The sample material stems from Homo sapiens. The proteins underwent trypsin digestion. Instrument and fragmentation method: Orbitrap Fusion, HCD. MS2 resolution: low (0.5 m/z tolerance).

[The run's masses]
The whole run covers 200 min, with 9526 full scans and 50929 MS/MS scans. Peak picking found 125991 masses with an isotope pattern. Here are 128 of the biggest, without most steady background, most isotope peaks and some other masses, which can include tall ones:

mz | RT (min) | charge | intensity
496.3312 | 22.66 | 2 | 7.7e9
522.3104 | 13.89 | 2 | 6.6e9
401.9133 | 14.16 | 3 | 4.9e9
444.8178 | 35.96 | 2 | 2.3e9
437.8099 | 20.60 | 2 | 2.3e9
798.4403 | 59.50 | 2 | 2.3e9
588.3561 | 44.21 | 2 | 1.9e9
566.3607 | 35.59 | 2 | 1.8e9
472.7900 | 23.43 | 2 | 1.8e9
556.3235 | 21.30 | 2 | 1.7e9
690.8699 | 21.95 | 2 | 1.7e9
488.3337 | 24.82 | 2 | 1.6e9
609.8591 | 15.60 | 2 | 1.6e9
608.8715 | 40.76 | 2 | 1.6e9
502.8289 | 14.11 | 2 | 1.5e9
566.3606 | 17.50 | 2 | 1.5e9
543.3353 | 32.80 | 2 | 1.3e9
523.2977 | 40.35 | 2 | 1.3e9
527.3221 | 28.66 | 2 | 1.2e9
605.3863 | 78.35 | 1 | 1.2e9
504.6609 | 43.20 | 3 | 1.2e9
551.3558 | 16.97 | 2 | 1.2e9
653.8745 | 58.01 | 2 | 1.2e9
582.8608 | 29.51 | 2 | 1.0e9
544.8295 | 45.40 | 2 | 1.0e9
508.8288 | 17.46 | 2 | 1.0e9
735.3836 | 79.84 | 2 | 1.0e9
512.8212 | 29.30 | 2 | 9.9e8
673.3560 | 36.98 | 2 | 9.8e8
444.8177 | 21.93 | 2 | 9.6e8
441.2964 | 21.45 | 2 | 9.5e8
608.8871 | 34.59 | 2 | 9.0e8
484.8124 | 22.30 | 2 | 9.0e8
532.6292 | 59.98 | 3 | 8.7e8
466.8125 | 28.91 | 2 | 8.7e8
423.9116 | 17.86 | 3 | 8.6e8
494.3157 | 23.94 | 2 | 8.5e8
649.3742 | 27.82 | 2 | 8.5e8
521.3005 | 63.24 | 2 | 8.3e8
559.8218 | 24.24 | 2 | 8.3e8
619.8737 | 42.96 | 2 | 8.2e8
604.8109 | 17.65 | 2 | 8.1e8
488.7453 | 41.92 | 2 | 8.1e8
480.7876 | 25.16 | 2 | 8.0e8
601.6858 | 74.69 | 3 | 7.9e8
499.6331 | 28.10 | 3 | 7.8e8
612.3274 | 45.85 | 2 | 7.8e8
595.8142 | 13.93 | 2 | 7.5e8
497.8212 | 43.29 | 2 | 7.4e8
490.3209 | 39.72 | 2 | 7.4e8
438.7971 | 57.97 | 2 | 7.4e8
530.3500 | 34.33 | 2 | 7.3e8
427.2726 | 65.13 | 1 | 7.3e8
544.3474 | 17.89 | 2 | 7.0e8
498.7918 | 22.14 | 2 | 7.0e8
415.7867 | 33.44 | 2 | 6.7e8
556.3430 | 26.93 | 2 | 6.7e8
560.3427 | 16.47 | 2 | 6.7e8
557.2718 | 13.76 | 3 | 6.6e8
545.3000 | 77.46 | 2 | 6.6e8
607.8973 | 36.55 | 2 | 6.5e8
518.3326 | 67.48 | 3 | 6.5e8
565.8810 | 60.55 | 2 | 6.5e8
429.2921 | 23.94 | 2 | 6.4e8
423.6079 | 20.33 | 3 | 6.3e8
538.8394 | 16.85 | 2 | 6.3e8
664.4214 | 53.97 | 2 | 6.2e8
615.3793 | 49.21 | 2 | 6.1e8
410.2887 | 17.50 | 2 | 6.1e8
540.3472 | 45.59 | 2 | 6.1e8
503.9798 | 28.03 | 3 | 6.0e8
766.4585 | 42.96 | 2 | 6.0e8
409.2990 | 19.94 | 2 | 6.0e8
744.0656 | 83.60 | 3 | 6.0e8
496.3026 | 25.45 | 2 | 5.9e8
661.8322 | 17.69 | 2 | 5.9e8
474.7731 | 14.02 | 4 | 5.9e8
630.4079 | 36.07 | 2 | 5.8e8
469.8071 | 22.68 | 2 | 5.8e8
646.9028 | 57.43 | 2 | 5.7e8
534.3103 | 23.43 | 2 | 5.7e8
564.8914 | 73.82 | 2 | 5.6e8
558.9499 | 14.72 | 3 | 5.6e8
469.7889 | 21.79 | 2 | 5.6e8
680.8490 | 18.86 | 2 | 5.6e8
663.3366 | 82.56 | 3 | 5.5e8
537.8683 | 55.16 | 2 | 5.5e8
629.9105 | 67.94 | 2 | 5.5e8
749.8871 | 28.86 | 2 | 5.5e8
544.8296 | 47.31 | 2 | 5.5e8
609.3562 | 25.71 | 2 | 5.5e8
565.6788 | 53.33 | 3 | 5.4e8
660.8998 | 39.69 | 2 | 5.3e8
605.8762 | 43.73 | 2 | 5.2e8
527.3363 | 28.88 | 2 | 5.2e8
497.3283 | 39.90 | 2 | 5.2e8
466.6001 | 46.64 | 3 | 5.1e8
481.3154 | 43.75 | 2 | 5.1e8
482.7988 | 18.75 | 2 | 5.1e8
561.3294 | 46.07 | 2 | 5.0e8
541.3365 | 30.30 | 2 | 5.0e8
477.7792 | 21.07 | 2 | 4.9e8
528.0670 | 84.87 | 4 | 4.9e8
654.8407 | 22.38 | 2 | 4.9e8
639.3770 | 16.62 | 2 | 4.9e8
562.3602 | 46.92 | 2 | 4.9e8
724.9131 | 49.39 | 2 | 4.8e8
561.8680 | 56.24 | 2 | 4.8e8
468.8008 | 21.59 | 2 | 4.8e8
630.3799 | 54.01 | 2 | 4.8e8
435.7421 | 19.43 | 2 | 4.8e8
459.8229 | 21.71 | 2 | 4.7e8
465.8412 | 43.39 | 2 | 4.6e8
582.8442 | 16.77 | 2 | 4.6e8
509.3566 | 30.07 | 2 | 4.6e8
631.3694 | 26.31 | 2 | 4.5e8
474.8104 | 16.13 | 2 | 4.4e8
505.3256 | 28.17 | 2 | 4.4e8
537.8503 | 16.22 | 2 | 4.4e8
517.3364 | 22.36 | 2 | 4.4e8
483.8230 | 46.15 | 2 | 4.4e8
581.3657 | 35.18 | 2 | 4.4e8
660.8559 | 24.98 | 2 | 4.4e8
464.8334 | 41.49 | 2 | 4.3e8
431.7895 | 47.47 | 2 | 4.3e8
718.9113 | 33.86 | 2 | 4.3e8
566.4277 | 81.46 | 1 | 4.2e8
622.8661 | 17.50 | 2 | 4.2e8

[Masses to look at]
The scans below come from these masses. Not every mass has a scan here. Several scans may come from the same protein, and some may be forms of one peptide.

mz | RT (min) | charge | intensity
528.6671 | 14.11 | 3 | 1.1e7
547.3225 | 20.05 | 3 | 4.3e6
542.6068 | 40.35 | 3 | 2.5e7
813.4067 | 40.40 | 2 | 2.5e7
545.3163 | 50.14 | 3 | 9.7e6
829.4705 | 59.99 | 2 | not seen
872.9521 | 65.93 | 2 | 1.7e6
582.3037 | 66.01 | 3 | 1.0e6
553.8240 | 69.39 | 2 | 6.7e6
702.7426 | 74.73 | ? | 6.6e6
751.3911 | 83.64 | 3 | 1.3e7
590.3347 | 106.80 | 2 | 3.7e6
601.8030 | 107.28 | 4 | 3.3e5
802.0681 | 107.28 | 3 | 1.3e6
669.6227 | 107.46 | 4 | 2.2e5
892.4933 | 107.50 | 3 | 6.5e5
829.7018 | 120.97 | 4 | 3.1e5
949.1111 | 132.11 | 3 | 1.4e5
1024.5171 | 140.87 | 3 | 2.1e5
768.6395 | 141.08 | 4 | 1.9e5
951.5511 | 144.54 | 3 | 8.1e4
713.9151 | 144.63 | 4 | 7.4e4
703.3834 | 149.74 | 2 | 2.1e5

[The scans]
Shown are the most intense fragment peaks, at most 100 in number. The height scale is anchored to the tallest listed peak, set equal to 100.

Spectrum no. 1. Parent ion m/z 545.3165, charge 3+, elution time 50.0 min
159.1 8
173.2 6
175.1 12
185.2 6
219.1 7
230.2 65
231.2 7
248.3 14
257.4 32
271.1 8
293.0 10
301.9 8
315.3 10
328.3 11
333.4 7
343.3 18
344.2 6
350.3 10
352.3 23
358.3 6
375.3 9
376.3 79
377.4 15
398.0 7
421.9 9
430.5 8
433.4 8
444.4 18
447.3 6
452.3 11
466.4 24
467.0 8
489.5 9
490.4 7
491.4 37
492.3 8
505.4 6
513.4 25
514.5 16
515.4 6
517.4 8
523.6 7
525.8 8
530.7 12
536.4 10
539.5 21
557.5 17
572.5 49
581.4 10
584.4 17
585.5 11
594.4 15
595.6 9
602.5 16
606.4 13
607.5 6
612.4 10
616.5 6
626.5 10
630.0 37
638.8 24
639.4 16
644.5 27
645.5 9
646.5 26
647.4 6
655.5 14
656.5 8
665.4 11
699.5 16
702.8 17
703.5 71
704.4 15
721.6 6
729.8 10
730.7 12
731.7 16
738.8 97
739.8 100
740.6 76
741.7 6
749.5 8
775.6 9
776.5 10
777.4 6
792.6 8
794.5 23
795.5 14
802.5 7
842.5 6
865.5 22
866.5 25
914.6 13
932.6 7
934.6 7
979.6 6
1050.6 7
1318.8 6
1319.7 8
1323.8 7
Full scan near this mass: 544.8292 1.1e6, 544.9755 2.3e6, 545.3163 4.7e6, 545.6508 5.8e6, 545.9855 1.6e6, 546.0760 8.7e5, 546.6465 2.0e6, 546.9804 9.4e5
Peptide: (+229.16)-LTLSMRPDDK(+229.16)
Posterior probability: 99%
Fragment ions: 315.3 [a_1] | 343.3 [b_1] | 352.3 [y_4^2] | 358.3 [y_1-H2O] | 376.3 [y_1] | 377.4 [y_1 13C] | 430.5 [y_5^2] | 444.4 [b_2] | 466.4 [b_6^2] | 491.4 [y_2] | 492.3 [y_2 13C] | 557.5 [b_3] | 572.5 [b_8^2] | 606.4 [y_3] | 607.5 [y_3 13C] | 616.5 [a_4] | 626.5 [b_4-H2O] | 630.0 [b_9^2] | 644.5 [b_4] | 645.5 [b_4 13C] | 646.5 [y_9^2] | 703.5 [y_4] | 704.4 [y_4 13C] | 775.6 [b_5] | 842.5 [y_5-NH3]

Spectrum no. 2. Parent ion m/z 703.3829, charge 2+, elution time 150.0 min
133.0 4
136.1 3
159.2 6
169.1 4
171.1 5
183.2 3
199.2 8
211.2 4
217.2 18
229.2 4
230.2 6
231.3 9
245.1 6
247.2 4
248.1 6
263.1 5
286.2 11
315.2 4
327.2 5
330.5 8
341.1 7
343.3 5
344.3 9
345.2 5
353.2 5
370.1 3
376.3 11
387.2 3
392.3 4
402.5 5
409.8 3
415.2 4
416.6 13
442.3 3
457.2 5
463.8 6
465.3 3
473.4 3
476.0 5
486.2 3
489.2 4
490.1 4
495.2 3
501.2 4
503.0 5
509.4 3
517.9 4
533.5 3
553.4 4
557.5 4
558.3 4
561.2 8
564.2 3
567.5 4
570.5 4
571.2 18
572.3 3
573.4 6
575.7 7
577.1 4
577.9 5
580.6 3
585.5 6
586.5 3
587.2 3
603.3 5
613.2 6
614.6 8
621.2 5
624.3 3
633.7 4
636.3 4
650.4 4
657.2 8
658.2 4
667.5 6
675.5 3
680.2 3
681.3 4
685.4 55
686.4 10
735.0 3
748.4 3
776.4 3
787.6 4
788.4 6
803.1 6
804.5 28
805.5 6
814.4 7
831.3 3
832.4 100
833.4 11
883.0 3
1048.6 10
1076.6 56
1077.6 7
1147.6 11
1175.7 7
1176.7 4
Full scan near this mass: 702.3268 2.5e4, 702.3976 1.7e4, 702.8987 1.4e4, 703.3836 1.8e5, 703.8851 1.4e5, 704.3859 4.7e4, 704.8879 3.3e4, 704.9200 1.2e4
Peptide: (+229.16)-DPENFPFVVL
Posterior probability: 99%
Fragment ions: 231.3 [y_2] | 442.3 [b_2] | 553.4 [b_3-H2O] | 571.2 [b_3] | 572.3 [b_3 13C] | 685.4 [b_4] | 686.4 [b_4 13C] | 804.5 [a_5] | 814.4 [b_5-H2O] | 832.4 [b_5] | 833.4 [b_5 13C] | 1048.6 [a_7] | 1076.6 [b_7] | 1077.6 [b_7 13C] | 1147.6 [a_8] | 1175.7 [b_8] | 1176.7 [b_8 13C]

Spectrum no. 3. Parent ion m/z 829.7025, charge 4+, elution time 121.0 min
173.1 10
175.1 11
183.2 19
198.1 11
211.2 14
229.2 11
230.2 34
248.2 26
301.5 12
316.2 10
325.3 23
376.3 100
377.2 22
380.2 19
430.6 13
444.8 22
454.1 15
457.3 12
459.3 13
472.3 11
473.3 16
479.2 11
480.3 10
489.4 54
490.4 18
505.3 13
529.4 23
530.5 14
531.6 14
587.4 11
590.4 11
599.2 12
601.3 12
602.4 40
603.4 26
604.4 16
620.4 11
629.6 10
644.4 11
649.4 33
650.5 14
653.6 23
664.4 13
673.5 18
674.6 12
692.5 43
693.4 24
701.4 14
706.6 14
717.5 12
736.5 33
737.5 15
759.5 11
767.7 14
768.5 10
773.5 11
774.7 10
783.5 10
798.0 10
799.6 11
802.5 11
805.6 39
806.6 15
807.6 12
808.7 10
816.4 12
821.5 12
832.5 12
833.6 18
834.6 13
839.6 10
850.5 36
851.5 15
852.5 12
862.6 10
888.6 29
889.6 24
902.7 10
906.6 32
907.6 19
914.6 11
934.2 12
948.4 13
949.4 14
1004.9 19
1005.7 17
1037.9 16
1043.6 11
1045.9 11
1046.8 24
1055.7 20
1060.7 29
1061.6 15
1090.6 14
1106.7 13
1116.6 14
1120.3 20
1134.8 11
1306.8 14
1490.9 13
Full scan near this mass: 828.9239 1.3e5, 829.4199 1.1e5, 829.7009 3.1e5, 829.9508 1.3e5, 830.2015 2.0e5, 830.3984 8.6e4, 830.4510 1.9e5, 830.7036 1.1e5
Peptide: (+229.16)-ELGYLTVENGIAPNHGLTFPLNSC(+57.02)LK(+229.16)
Posterior probability: 99%
Fragment ions: 325.3 [y_3^2] | 376.3 [y_1] | 377.2 [y_1 13C] | 489.4 [y_2] | 490.4 [y_2 13C] | 529.4 [b_3] | 649.4 [y_3] | 650.5 [y_3 13C] | 664.4 [a_4] | 692.5 [b_4] | 693.4 [b_4 13C] | 736.5 [y_4] | 737.5 [y_4 13C] | 805.6 [b_5] | 806.6 [b_5 13C] | 832.5 [y_5-H2O] | 850.5 [y_5] | 851.5 [y_5 13C] | 888.6 [b_6-H2O] | 906.6 [b_6] | 907.6 [b_6 13C] | 1004.9 [b_17^2] | 1043.6 [y_7-NH3] | 1060.7 [y_7] | 1061.6 [y_7 13C] | 1106.7 [a_8]

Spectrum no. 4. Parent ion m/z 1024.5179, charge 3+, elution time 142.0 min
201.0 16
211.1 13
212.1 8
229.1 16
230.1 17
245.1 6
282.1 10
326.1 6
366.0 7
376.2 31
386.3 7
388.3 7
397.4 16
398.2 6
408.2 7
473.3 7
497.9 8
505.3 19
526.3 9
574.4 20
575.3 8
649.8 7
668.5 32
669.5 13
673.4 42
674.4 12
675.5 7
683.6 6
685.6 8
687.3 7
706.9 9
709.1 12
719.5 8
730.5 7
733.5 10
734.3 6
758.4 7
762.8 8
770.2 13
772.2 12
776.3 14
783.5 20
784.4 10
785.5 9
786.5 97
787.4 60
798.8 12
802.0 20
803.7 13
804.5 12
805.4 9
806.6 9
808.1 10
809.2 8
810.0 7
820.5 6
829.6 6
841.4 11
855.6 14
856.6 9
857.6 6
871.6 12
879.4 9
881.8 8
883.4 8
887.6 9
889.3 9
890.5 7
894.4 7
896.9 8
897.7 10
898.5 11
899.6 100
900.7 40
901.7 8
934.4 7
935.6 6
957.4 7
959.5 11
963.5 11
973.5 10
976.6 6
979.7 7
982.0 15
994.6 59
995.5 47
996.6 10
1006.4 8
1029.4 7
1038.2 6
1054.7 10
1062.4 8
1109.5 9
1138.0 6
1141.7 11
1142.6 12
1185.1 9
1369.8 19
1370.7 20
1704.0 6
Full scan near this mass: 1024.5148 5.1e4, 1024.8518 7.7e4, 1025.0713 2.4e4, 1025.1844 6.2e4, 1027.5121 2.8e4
Peptide: (+229.16)-SAGEVLIPLADEYDPMFPNDYEK(+229.16)
Posterior probability: 99%
Fragment ions: 376.2 [y_1] | 388.3 [b_2] | 497.9 [y_6^2] | 505.3 [y_2] | 574.4 [b_4] | 575.3 [b_4 13C] | 668.5 [y_3] | 669.5 [y_3 13C] | 673.4 [b_5] | 674.4 [b_5 13C] | 685.6 [y_9^2] | 783.5 [y_4] | 784.4 [y_4 13C] | 786.5 [b_6] | 787.4 [b_6 13C] | 889.3 [y_12^2] | 899.6 [b_7] | 976.6 [y_6-H2O] | 982.0 [y_14^2] | 994.6 [y_6] | 995.5 [y_6 13C] | 1141.7 [y_7] | 1369.8 [y_9] | 1370.7 [y_9 13C]

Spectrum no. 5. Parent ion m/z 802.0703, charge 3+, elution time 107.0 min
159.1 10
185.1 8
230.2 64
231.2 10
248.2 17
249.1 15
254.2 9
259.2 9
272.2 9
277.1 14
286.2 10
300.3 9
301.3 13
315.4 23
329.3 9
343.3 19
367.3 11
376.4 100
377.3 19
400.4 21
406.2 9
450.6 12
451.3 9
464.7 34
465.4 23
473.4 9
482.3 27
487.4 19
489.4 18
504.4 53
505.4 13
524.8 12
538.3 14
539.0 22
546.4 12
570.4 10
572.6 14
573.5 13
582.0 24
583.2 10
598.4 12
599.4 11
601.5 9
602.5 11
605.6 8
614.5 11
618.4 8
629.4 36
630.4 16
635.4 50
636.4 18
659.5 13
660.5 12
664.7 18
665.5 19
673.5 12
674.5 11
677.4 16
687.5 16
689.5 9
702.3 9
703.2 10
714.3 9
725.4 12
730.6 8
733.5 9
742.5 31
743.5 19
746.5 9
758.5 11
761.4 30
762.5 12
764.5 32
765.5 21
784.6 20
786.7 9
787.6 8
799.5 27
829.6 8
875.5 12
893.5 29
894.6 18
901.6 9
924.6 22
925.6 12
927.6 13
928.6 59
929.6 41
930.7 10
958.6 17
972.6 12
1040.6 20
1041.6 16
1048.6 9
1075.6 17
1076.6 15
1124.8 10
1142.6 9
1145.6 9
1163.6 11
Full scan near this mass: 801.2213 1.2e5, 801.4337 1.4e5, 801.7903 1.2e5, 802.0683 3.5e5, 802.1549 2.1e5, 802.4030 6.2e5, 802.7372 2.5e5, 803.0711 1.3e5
Peptide: (+229.16)-HDFIGEFSTTFEEMQK(+229.16)
Posterior probability: 99%
Fragment ions: 315.4 [b_3^2] | 367.3 [b_1] | 376.4 [y_1] | 377.3 [y_1 13C] | 400.4 [b_5^2] | 464.7 [b_6^2] | 482.3 [b_2] | 487.4 [y_2-NH3] | 504.4 [y_2] | 505.4 [y_2 13C] | 582.0 [b_8^2] | 629.4 [b_3] | 630.4 [b_3 13C] | 635.4 [y_3] | 636.4 [y_3 13C] | 665.5 [y_9^2] | 742.5 [b_4] | 743.5 [b_4 13C] | 764.5 [y_4] | 765.5 [y_4 13C] | 799.5 [b_5] | 893.5 [y_5] | 894.6 [y_5 13C] | 928.6 [b_6] | 929.6 [b_6 13C] | 1040.6 [y_6] | 1041.6 [y_6 13C] | 1075.6 [b_7]

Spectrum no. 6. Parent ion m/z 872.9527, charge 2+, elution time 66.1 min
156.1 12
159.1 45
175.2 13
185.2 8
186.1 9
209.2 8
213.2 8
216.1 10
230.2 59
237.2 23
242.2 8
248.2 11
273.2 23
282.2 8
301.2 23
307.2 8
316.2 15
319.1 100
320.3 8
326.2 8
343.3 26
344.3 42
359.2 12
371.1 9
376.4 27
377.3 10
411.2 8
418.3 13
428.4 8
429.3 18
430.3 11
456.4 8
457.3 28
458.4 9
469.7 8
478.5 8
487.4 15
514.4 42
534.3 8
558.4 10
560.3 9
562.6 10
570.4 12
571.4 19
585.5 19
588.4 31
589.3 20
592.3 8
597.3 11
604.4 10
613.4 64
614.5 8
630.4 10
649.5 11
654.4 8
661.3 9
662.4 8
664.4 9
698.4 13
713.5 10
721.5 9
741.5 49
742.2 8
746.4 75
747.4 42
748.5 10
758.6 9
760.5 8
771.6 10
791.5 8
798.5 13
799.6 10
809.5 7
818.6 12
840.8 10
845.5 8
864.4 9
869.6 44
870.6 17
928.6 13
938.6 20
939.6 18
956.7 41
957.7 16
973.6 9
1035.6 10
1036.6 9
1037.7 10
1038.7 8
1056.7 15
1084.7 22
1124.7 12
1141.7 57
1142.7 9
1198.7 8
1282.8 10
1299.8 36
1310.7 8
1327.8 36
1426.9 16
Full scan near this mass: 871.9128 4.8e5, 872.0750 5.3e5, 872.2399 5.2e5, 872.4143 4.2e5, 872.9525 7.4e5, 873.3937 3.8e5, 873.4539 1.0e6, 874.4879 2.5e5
Peptide: (+229.16)-NLGVQQSQGWVHY
Posterior probability: 99%
Fragment ions: 159.1 [imm(W)] | 301.2 [y_2-H2O] | 316.2 [a_1] | 319.1 [y_2] | 344.3 [b_1] | 418.3 [y_3] | 429.3 [a_2] | 457.3 [b_2] | 458.4 [b_2 13C] | 514.4 [b_3] | 585.5 [a_4] | 604.4 [y_4] | 613.4 [b_4] | 614.5 [b_4 13C] | 661.3 [y_5] | 713.5 [a_5] | 741.5 [b_5] | 869.6 [b_6] | 870.6 [b_6 13C] | 928.6 [a_7] | 938.6 [b_7-H2O] | 956.7 [b_7] | 957.7 [b_7 13C] | 1084.7 [b_8] | 1124.7 [b_9-NH3] | 1141.7 [b_9] | 1142.7 [b_9 13C] | 1310.7 [b_10-NH3] | 1327.8 [b_10] | 1426.9 [b_11]

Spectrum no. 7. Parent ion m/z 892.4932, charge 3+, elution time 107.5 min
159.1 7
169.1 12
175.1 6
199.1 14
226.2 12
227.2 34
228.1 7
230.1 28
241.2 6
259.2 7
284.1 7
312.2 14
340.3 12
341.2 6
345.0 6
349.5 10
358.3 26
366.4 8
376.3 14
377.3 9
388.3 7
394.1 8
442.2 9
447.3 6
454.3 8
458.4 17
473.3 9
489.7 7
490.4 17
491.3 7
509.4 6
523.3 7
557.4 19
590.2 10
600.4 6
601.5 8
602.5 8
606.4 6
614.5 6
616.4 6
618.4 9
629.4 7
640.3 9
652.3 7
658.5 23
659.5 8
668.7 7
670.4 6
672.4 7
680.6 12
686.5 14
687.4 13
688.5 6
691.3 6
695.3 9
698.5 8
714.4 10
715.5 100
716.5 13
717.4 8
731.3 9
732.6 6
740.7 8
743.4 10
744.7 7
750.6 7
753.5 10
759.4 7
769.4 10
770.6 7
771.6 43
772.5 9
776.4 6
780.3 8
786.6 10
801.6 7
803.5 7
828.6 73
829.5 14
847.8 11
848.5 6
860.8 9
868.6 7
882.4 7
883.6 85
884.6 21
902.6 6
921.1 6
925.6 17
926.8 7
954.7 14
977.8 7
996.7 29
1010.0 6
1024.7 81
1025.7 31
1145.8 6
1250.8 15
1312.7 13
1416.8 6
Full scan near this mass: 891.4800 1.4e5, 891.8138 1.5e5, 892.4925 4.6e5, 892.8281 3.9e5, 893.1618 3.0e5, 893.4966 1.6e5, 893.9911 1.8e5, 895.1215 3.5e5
Peptide: (+229.16)-LDVTLGPVPEIGGS(+27.99)EAPAPQNK(+229.16)
Posterior probability: 85%
Fragment ions: 358.3 [y_1-H2O or y_4^2] | 376.3 [y_1] | 394.1 [y_5^2] | 442.2 [y_6^2] | 458.4 [b_2] | 473.3 [y_2-NH3] | 490.4 [y_2] | 491.3 [y_2 13C] | 557.4 [b_3] | 601.5 [y_3-NH3] | 618.4 [y_3] | 658.5 [b_4] | 659.5 [b_4 13C] | 698.5 [y_4-NH3] | 715.5 [y_4] | 716.5 [y_4 13C] | 753.5 [b_5-H2O] | 771.6 [b_5] | 772.5 [b_5 13C] | 786.6 [y_5] | 828.6 [b_6] | 829.5 [b_6 13C] | 883.6 [y_6] | 884.6 [y_6 13C] | 925.6 [b_7] | 926.8 [b_7 13C] | 954.7 [y_7] | 996.7 [a_8] | 1024.7 [b_8] | 1025.7 [b_8 13C] | 1250.8 [b_10] | 1312.7 [y_11]

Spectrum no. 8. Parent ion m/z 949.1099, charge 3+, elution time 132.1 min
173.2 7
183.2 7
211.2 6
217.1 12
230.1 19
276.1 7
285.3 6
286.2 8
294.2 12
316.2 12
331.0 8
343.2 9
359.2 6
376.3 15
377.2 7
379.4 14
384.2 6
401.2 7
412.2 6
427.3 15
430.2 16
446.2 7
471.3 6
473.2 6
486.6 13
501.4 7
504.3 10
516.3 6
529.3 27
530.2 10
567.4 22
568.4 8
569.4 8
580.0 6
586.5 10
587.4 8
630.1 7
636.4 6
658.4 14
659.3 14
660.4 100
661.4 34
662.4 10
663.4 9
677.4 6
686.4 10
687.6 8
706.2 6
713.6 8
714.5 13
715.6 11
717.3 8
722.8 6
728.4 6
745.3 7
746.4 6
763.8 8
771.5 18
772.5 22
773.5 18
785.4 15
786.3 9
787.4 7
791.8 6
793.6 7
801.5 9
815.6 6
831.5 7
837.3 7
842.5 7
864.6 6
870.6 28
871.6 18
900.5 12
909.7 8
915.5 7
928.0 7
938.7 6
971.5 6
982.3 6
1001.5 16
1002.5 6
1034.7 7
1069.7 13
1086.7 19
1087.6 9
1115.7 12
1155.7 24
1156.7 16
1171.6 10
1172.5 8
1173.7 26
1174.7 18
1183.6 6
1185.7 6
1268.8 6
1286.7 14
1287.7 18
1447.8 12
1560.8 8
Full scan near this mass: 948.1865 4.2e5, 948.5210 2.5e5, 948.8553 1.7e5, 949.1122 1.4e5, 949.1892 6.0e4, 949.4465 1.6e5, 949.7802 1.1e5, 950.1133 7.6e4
Peptide: (+229.16)-IGEMPLTDSILC(+57.02)DGLTDAFHNC(+57.02)H
Posterior probability: 99%
Fragment ions: 316.2 [y_2] | 379.4 [b_5^2] | 412.2 [y_3-H2O] | 430.2 [y_3] | 529.3 [b_3] | 530.2 [b_3 13C] | 567.4 [y_4] | 568.4 [y_4 13C] | 586.5 [y_10^2] | 660.4 [b_4] | 661.4 [b_4 13C] | 714.5 [y_5] | 771.5 [b_12-H2O^2 or y_13-H2O^2] | 785.4 [y_6] | 786.3 [y_6 13C] | 870.6 [b_6] | 871.6 [b_6 13C] | 900.5 [y_7] | 971.5 [b_7] | 1001.5 [y_8] | 1002.5 [y_8 13C] | 1086.7 [b_8] | 1087.6 [b_8 13C] | 1155.7 [b_9-H2O] | 1156.7 [b_9-H2O 13C] | 1171.6 [y_10] | 1172.5 [y_10 13C] | 1173.7 [b_9] | 1174.7 [b_9 13C] | 1268.8 [b_10-H2O] | 1286.7 [b_10]

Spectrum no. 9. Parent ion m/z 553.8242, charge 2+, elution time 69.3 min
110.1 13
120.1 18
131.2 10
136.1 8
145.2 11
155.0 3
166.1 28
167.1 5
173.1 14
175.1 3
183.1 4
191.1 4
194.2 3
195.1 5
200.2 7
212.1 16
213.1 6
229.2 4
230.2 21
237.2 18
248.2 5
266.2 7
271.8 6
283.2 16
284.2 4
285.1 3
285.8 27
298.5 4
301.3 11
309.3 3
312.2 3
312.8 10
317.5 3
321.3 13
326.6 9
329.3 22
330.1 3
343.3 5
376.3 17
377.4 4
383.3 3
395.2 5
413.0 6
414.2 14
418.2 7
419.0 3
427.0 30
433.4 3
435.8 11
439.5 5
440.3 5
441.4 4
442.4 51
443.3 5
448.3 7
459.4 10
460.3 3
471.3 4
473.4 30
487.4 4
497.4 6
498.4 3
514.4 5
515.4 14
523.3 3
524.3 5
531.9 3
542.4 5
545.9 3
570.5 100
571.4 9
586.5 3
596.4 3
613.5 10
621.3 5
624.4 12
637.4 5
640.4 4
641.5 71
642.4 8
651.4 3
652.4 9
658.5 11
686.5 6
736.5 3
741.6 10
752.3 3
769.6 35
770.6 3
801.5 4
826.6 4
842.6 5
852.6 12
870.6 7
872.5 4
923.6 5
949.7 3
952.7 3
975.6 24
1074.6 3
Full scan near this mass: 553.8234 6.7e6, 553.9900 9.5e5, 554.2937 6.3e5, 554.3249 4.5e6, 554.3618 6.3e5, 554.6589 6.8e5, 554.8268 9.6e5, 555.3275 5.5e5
Peptide: (+229.16)-VIQAQTAF
Posterior probability: 99%
Fragment ions: 120.1 [imm(F)] | 166.1 [y_1] | 237.2 [y_2] | 301.3 [a_1] | 329.3 [b_1] | 442.4 [b_2] | 443.3 [b_2 13C] | 448.3 [y_4-H2O] | 542.4 [a_3] | 570.5 [b_3] | 571.4 [b_3 13C] | 613.5 [a_4] | 624.4 [b_4-NH3] | 641.5 [b_4] | 642.4 [b_4 13C] | 741.6 [a_5] | 769.6 [b_5] | 770.6 [b_5 13C] | 842.6 [a_6] | 852.6 [b_6-H2O] | 870.6 [b_6] | 923.6 [b_7-H2O]

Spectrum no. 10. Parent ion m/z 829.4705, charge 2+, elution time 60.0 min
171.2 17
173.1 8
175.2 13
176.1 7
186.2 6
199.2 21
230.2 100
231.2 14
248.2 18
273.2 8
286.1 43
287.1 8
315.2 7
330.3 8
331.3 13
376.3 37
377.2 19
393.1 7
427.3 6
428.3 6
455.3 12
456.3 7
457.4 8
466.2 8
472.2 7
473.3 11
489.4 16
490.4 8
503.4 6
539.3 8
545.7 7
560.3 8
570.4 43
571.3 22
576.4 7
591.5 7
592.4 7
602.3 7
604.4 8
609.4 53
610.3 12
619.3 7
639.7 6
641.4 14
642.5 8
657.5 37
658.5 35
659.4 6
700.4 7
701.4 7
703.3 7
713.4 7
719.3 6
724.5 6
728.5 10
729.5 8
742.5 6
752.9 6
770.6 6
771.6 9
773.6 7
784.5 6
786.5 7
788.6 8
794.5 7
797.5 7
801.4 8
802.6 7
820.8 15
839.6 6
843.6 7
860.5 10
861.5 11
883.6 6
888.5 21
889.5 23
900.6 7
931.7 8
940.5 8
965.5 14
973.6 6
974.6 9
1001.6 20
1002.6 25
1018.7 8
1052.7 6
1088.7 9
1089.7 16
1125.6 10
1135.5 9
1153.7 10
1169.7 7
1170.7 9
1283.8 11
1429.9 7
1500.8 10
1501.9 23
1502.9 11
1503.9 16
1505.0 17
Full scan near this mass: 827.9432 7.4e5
Peptide: (+229.16)-PQDASC(+57.02)LPALK(+229.16)
Posterior probability: 99%
Fragment ions: 376.3 [y_1] | 427.3 [a_2] | 455.3 [b_2] | 489.4 [y_2] | 560.3 [y_3] | 570.4 [b_3] | 571.3 [b_3 13C] | 641.4 [b_4] | 657.5 [y_4] | 700.4 [a_5] | 728.5 [b_5] | 770.6 [y_5] | 820.8 [prec-H2O^2] | 888.5 [b_6] | 973.6 [a_7] | 1001.6 [b_7] | 1088.7 [y_8] | 1169.7 [b_9]

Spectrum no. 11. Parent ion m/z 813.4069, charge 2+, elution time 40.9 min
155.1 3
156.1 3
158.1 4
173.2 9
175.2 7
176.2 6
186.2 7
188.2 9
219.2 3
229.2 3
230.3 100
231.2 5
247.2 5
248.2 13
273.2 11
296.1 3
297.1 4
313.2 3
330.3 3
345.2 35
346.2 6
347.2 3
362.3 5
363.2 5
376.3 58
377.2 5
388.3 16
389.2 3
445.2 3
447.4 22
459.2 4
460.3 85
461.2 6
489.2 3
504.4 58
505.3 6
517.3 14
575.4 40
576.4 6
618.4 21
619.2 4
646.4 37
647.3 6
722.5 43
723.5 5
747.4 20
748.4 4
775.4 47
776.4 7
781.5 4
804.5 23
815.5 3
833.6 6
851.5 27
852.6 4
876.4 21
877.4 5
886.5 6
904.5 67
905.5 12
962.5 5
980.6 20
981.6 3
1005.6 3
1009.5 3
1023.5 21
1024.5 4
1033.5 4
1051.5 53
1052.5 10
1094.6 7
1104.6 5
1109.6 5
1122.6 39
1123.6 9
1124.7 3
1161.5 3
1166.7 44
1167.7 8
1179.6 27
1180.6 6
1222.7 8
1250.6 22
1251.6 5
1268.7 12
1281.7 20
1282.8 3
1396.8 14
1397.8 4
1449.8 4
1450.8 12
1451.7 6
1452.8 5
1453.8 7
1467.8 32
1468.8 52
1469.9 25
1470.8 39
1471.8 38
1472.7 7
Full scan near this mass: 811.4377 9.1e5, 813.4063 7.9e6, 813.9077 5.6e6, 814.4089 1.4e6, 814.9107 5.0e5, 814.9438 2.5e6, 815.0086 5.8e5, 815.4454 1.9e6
Peptide: (+229.16)-DDGEEEFAGAK(+229.16)
Posterior probability: 99%
Fragment ions: 345.2 [b_1] | 376.3 [y_1] | 377.2 [y_1 13C] | 447.4 [y_2] | 460.3 [b_2] | 461.2 [b_2 13C] | 489.2 [a_3] | 504.4 [y_3] | 505.3 [y_3 13C] | 517.3 [b_3] | 575.4 [y_4] | 576.4 [y_4 13C] | 618.4 [a_4] | 646.4 [b_4] | 647.3 [b_4 13C] | 722.5 [y_5] | 723.5 [y_5 13C] | 747.4 [a_5] | 775.4 [b_5] | 776.4 [b_5 13C] | 804.5 [prec-H2O^2] | 851.5 [y_6] | 852.6 [y_6 13C] | 876.4 [a_6] | 886.5 [b_6-H2O] | 904.5 [b_6] | 905.5 [b_6 13C] | 962.5 [y_7-H2O] | 980.6 [y_7] | 981.6 [y_7 13C] | 1023.5 [a_7] | 1033.5 [b_7-H2O] | 1051.5 [b_7] | 1052.5 [b_7 13C] | 1094.6 [a_8] | 1104.6 [b_8-H2O] | 1109.6 [y_8] | 1122.6 [b_8] | 1123.6 [b_8 13C] | 1161.5 [b_9-H2O] | 1166.7 [y_9] | 1167.7 [y_9 13C] | 1179.6 [b_9] | 1180.6 [b_9 13C] | 1250.6 [b_10] | 1251.6 [b_10 13C] | 1281.7 [y_10] | 1282.8 [y_10 13C]

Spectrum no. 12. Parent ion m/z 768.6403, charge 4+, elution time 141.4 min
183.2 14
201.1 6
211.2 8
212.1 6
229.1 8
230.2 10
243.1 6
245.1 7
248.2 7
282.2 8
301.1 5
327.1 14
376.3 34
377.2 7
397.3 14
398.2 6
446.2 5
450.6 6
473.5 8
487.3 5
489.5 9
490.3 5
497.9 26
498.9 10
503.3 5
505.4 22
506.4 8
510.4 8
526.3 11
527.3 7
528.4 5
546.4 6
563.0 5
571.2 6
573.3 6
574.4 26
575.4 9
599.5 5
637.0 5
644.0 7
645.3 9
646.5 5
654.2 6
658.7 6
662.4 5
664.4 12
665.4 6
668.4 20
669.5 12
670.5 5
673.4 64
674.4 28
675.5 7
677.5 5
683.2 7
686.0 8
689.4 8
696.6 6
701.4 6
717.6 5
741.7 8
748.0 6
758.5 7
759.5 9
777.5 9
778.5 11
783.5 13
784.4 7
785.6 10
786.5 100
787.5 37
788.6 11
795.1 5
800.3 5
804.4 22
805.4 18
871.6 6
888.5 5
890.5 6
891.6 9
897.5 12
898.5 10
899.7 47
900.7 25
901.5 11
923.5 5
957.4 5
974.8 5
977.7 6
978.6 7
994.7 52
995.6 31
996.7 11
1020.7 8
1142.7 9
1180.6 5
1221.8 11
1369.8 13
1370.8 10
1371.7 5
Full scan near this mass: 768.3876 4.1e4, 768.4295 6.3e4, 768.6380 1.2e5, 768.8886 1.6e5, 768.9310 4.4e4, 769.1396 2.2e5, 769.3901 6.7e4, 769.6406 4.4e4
Same neutral mass as scan 4, at another charge. Recurring here: scan 4's b_7, y_1, y_2, y_3, y_4, y_6, y_6^2 and y_9.
Peptide: (+229.16)-SAGEVLIPLADEYDPMFPNDYEK(+229.16)
Posterior probability: 99%
Fragment ions: 376.3 [y_1] | 377.2 [y_1 13C] | 497.9 [y_6^2] | 505.4 [y_2] | 506.4 [y_2 13C] | 574.4 [b_4] | 575.4 [b_4 13C] | 637.0 [y_8^2] | 668.4 [y_3] | 673.4 [b_5] | 674.4 [b_5 13C] | 783.5 [y_4] | 784.4 [y_4 13C] | 785.6 [b_13-H2O^2] | 786.5 [b_6] | 787.5 [b_6 13C] | 871.6 [a_7] | 891.6 [b_15-H2O^2] | 897.5 [y_5] | 899.7 [b_7] | 978.6 [b_8-H2O] | 994.7 [y_6] | 995.6 [y_6 13C] | 1369.8 [y_9] | 1370.8 [y_9 13C]

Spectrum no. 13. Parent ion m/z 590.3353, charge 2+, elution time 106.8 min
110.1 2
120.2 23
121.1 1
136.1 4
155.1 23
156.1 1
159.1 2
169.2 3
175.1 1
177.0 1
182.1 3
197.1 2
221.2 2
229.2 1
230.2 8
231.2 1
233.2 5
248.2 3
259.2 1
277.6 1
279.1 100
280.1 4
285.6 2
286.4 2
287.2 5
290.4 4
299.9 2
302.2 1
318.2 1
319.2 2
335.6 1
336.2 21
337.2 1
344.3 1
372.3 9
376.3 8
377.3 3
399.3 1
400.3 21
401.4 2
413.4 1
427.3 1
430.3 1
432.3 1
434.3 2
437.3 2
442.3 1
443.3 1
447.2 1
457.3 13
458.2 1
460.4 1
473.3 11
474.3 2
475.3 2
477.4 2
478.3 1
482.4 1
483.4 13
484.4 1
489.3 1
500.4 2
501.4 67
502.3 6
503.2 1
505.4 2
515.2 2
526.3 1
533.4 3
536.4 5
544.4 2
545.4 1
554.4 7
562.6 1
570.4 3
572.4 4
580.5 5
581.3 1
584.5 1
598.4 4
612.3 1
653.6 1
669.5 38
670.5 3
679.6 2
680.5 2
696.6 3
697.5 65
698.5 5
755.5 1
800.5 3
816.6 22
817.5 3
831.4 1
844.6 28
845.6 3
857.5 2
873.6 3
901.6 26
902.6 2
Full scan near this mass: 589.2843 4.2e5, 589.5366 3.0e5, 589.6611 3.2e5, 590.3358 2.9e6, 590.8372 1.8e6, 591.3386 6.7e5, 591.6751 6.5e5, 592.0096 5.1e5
Peptide: (+229.16)-GLTPVFGPY
Posterior probability: 99%
Fragment ions: 120.2 [imm(F)] | 136.1 [imm(Y)] | 182.1 [y_1] | 279.1 [y_2] | 287.2 [b_1] | 319.2 [y_3-NH3] | 336.2 [y_3] | 372.3 [a_2] | 400.3 [b_2] | 401.4 [b_2 13C] | 473.3 [a_3] | 483.4 [b_3-H2O] | 484.4 [b_3-H2O 13C] | 501.4 [b_3] | 502.3 [b_3 13C] | 570.4 [a_4] | 580.5 [b_4-H2O] | 581.3 [b_4-H2O 13C] | 598.4 [b_4] | 669.5 [a_5] | 697.5 [b_5] | 698.5 [b_5 13C] | 816.6 [a_6] | 844.6 [b_6] | 845.6 [b_6 13C] | 873.6 [a_7] | 901.6 [b_7] | 902.6 [b_7 13C]

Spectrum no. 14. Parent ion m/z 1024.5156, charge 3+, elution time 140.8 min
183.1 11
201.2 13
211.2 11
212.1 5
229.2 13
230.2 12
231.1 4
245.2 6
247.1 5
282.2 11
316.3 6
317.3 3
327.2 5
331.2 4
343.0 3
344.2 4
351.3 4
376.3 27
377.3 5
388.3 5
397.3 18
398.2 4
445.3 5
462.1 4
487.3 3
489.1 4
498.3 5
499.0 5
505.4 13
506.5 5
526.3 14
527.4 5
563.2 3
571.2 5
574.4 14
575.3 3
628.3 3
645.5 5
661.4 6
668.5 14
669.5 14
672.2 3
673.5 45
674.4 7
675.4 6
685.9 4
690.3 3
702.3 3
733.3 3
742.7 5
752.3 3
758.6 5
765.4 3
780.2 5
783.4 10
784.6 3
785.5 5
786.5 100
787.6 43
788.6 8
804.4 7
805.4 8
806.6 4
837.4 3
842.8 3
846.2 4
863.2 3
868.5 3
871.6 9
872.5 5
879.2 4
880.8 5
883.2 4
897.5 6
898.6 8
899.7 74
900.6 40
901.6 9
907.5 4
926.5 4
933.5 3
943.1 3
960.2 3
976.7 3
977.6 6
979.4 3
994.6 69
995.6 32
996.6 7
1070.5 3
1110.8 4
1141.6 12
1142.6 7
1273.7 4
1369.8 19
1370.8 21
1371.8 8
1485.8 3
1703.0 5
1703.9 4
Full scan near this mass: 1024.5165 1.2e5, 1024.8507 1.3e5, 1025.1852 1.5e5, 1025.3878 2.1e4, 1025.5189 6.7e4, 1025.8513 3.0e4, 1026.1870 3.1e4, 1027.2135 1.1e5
The same precursor as scan 4. Shared peaks include scan 4's b_7, y_1, y_2, y_3, y_4, y_6, y_7 and y_9.
Peptide: (+229.16)-SAGEVLIPLADEYDPMFPNDYEK(+229.16)
Posterior probability: 99%
Fragment ions: 376.3 [y_1] | 377.3 [y_1 13C] | 388.3 [b_2] | 445.3 [b_3] | 487.3 [y_2-H2O] | 505.4 [y_2] | 506.5 [y_2 13C] | 574.4 [b_4] | 575.3 [b_4 13C] | 668.5 [y_3] | 673.5 [b_5] | 674.4 [b_5 13C] | 758.6 [a_6] | 783.4 [y_4] | 786.5 [b_6] | 787.6 [b_6 13C] | 871.6 [a_7] | 897.5 [y_5] | 899.7 [b_7] | 977.6 [y_6-NH3] | 994.6 [y_6] | 995.6 [y_6 13C] | 1141.6 [y_7] | 1142.6 [y_7 13C] | 1369.8 [y_9] | 1703.0 [b_14] | 1703.9 [b_14 13C]

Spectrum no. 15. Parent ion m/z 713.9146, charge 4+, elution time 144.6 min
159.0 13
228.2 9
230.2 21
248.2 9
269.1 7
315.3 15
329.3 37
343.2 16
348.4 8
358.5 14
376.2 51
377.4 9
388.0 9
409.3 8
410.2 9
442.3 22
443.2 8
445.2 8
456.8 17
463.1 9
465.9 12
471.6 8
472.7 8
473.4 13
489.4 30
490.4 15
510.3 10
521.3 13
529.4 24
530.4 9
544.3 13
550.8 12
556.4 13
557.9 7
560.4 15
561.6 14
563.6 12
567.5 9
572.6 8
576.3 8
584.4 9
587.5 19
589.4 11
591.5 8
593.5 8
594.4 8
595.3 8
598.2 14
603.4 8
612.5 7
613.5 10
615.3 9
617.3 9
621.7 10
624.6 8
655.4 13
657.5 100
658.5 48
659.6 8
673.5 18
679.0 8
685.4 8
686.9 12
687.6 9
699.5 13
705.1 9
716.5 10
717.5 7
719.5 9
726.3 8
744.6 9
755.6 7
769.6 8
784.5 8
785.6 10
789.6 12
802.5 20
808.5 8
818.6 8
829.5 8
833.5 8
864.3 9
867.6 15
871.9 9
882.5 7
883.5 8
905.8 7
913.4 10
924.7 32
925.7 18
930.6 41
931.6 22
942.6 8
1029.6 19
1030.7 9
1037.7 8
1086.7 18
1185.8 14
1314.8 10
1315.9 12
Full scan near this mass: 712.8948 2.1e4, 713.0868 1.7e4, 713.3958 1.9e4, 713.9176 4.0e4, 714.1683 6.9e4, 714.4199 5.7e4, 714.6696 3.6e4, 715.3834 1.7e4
Peptide: (+229.16)-IVSWSQVGVEPSIM(+15.99)GIGPIPAIK(+229.16)
Posterior probability: 99%
Fragment ions: 159.0 [imm(W)] | 315.3 [a_1] | 329.3 [y_4^2] | 343.2 [b_1] | 376.2 [y_1] | 377.4 [y_1 13C] | 442.3 [b_2] | 443.2 [b_2 13C] | 489.4 [y_2] | 529.4 [b_3] | 530.4 [b_3 13C] | 560.4 [y_3] | 593.5 [b_9^2] | 657.5 [y_4] | 658.5 [y_4 13C] | 784.5 [b_5-H2O] | 802.5 [b_5] | 867.6 [y_6] | 924.7 [y_7] | 925.7 [y_7 13C] | 930.6 [b_6] | 931.6 [b_6 13C] | 1029.6 [b_7] | 1030.7 [b_7 13C] | 1037.7 [y_8] | 1086.7 [b_8] | 1185.8 [b_9] | 1314.8 [b_10]

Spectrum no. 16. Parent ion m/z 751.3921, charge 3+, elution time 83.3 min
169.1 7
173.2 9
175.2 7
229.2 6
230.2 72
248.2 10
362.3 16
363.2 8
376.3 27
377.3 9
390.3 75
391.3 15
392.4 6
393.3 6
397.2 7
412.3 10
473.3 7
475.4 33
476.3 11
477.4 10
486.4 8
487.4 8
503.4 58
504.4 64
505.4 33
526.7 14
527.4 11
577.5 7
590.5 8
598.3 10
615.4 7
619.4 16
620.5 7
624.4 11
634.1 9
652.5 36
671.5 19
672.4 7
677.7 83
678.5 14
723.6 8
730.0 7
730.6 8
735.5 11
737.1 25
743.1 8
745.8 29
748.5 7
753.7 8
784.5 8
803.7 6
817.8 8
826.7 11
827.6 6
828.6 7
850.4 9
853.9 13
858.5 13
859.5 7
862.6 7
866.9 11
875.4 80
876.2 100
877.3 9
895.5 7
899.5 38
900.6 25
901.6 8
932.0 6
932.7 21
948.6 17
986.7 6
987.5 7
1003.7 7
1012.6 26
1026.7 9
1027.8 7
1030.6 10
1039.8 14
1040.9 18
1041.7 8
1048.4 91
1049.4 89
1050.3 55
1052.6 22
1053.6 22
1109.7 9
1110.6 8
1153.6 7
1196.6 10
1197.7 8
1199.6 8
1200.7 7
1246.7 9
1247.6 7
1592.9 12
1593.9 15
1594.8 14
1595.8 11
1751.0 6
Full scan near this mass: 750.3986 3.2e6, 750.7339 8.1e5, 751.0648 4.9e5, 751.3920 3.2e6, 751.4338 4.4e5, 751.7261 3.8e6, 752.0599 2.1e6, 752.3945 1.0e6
Peptide: (+42.01)-MGTTAPGPIHLLELC(+57.02)DQK(+229.16)
Posterior probability: 55%
Fragment ions: 376.3 [y_1] | 377.3 [y_1 13C] | 390.3 [y_4^2] | 503.4 [b_10^2] | 504.4 [y_2] | 619.4 [y_3] | 620.5 [y_3 13C] | 624.4 [y_8^2] | 817.8 [b_15^2 or y_12-H2O^2] | 826.7 [y_12^2] | 850.4 [b_9-H2O] | 875.4 [y_13^2 or b_16^2] | 987.5 [b_10-H2O]

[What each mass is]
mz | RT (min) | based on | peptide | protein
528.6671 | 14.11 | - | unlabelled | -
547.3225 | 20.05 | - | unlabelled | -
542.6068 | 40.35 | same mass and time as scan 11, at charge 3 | (+229.16)-DDGEEEFAGAK(+229.16) | CCAR2
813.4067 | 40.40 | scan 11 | (+229.16)-DDGEEEFAGAK(+229.16) | CCAR2
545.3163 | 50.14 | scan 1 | (+229.16)-LTLSMRPDDK(+229.16) | PITRM1
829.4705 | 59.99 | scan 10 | (+229.16)-PQDASC(+57.02)LPALK(+229.16) | PITRM1
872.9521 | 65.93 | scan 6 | (+229.16)-NLGVQQSQGWVHY | CKS1B
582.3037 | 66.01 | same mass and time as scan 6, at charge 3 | (+229.16)-NLGVQQSQGWVHY | CKS1B
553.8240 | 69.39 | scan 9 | (+229.16)-VIQAQTAF | SDCBP
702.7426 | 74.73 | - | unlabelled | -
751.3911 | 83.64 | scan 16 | (+42.01)-MGTTAPGPIHLLELC(+57.02)DQK(+229.16) (uncertain) | INCENP, if the peptide is right
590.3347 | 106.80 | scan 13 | (+229.16)-GLTPVFGPY | MEST
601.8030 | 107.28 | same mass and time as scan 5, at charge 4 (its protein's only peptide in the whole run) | (+229.16)-HDFIGEFSTTFEEMQK(+229.16) | CPNE7 (rests on one peptide)
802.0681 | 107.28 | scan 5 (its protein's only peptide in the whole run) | (+229.16)-HDFIGEFSTTFEEMQK(+229.16) | CPNE7 (rests on one peptide)
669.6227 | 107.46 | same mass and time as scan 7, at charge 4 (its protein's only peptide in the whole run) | (+229.16)-LDVTLGPVPEIGGS(+27.99)EAPAPQNK(+229.16) | EBNA1BP2 (rests on one peptide)
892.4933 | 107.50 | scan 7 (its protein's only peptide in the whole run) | (+229.16)-LDVTLGPVPEIGGS(+27.99)EAPAPQNK(+229.16) | EBNA1BP2 (rests on one peptide)
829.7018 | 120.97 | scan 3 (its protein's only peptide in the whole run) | (+229.16)-ELGYLTVENGIAPNHGLTFPLNSC(+57.02)LK(+229.16) | RNPC3 (rests on one peptide)
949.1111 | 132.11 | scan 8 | (+229.16)-IGEMPLTDSILC(+57.02)DGLTDAFHNC(+57.02)H | ACAT2
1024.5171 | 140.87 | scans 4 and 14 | (+229.16)-SAGEVLIPLADEYDPMFPNDYEK(+229.16) | RBM17
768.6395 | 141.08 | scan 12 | (+229.16)-SAGEVLIPLADEYDPMFPNDYEK(+229.16) | RBM17
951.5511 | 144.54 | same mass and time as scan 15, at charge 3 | (+229.16)-IVSWSQVGVEPSIM(+15.99)GIGPIPAIK(+229.16) | ACAT2
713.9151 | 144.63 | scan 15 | (+229.16)-IVSWSQVGVEPSIM(+15.99)GIGPIPAIK(+229.16) | ACAT2
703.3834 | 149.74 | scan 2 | (+229.16)-DPENFPFVVL | RAB7A

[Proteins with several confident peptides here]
- Scans 1 and 10: 2 peptides of Presequence protease, mitochondrial (PITRM1, Q5JRX3). These scans cover residues 500-509 and 551-561 of its 1037 residues.
- Scans 8 and 15: 2 peptides of Acetyl-CoA acetyltransferase, cytosolic (ACAT2, Q9BWD1). These scans cover residues 137-159 and 280-302 of its 397 residues.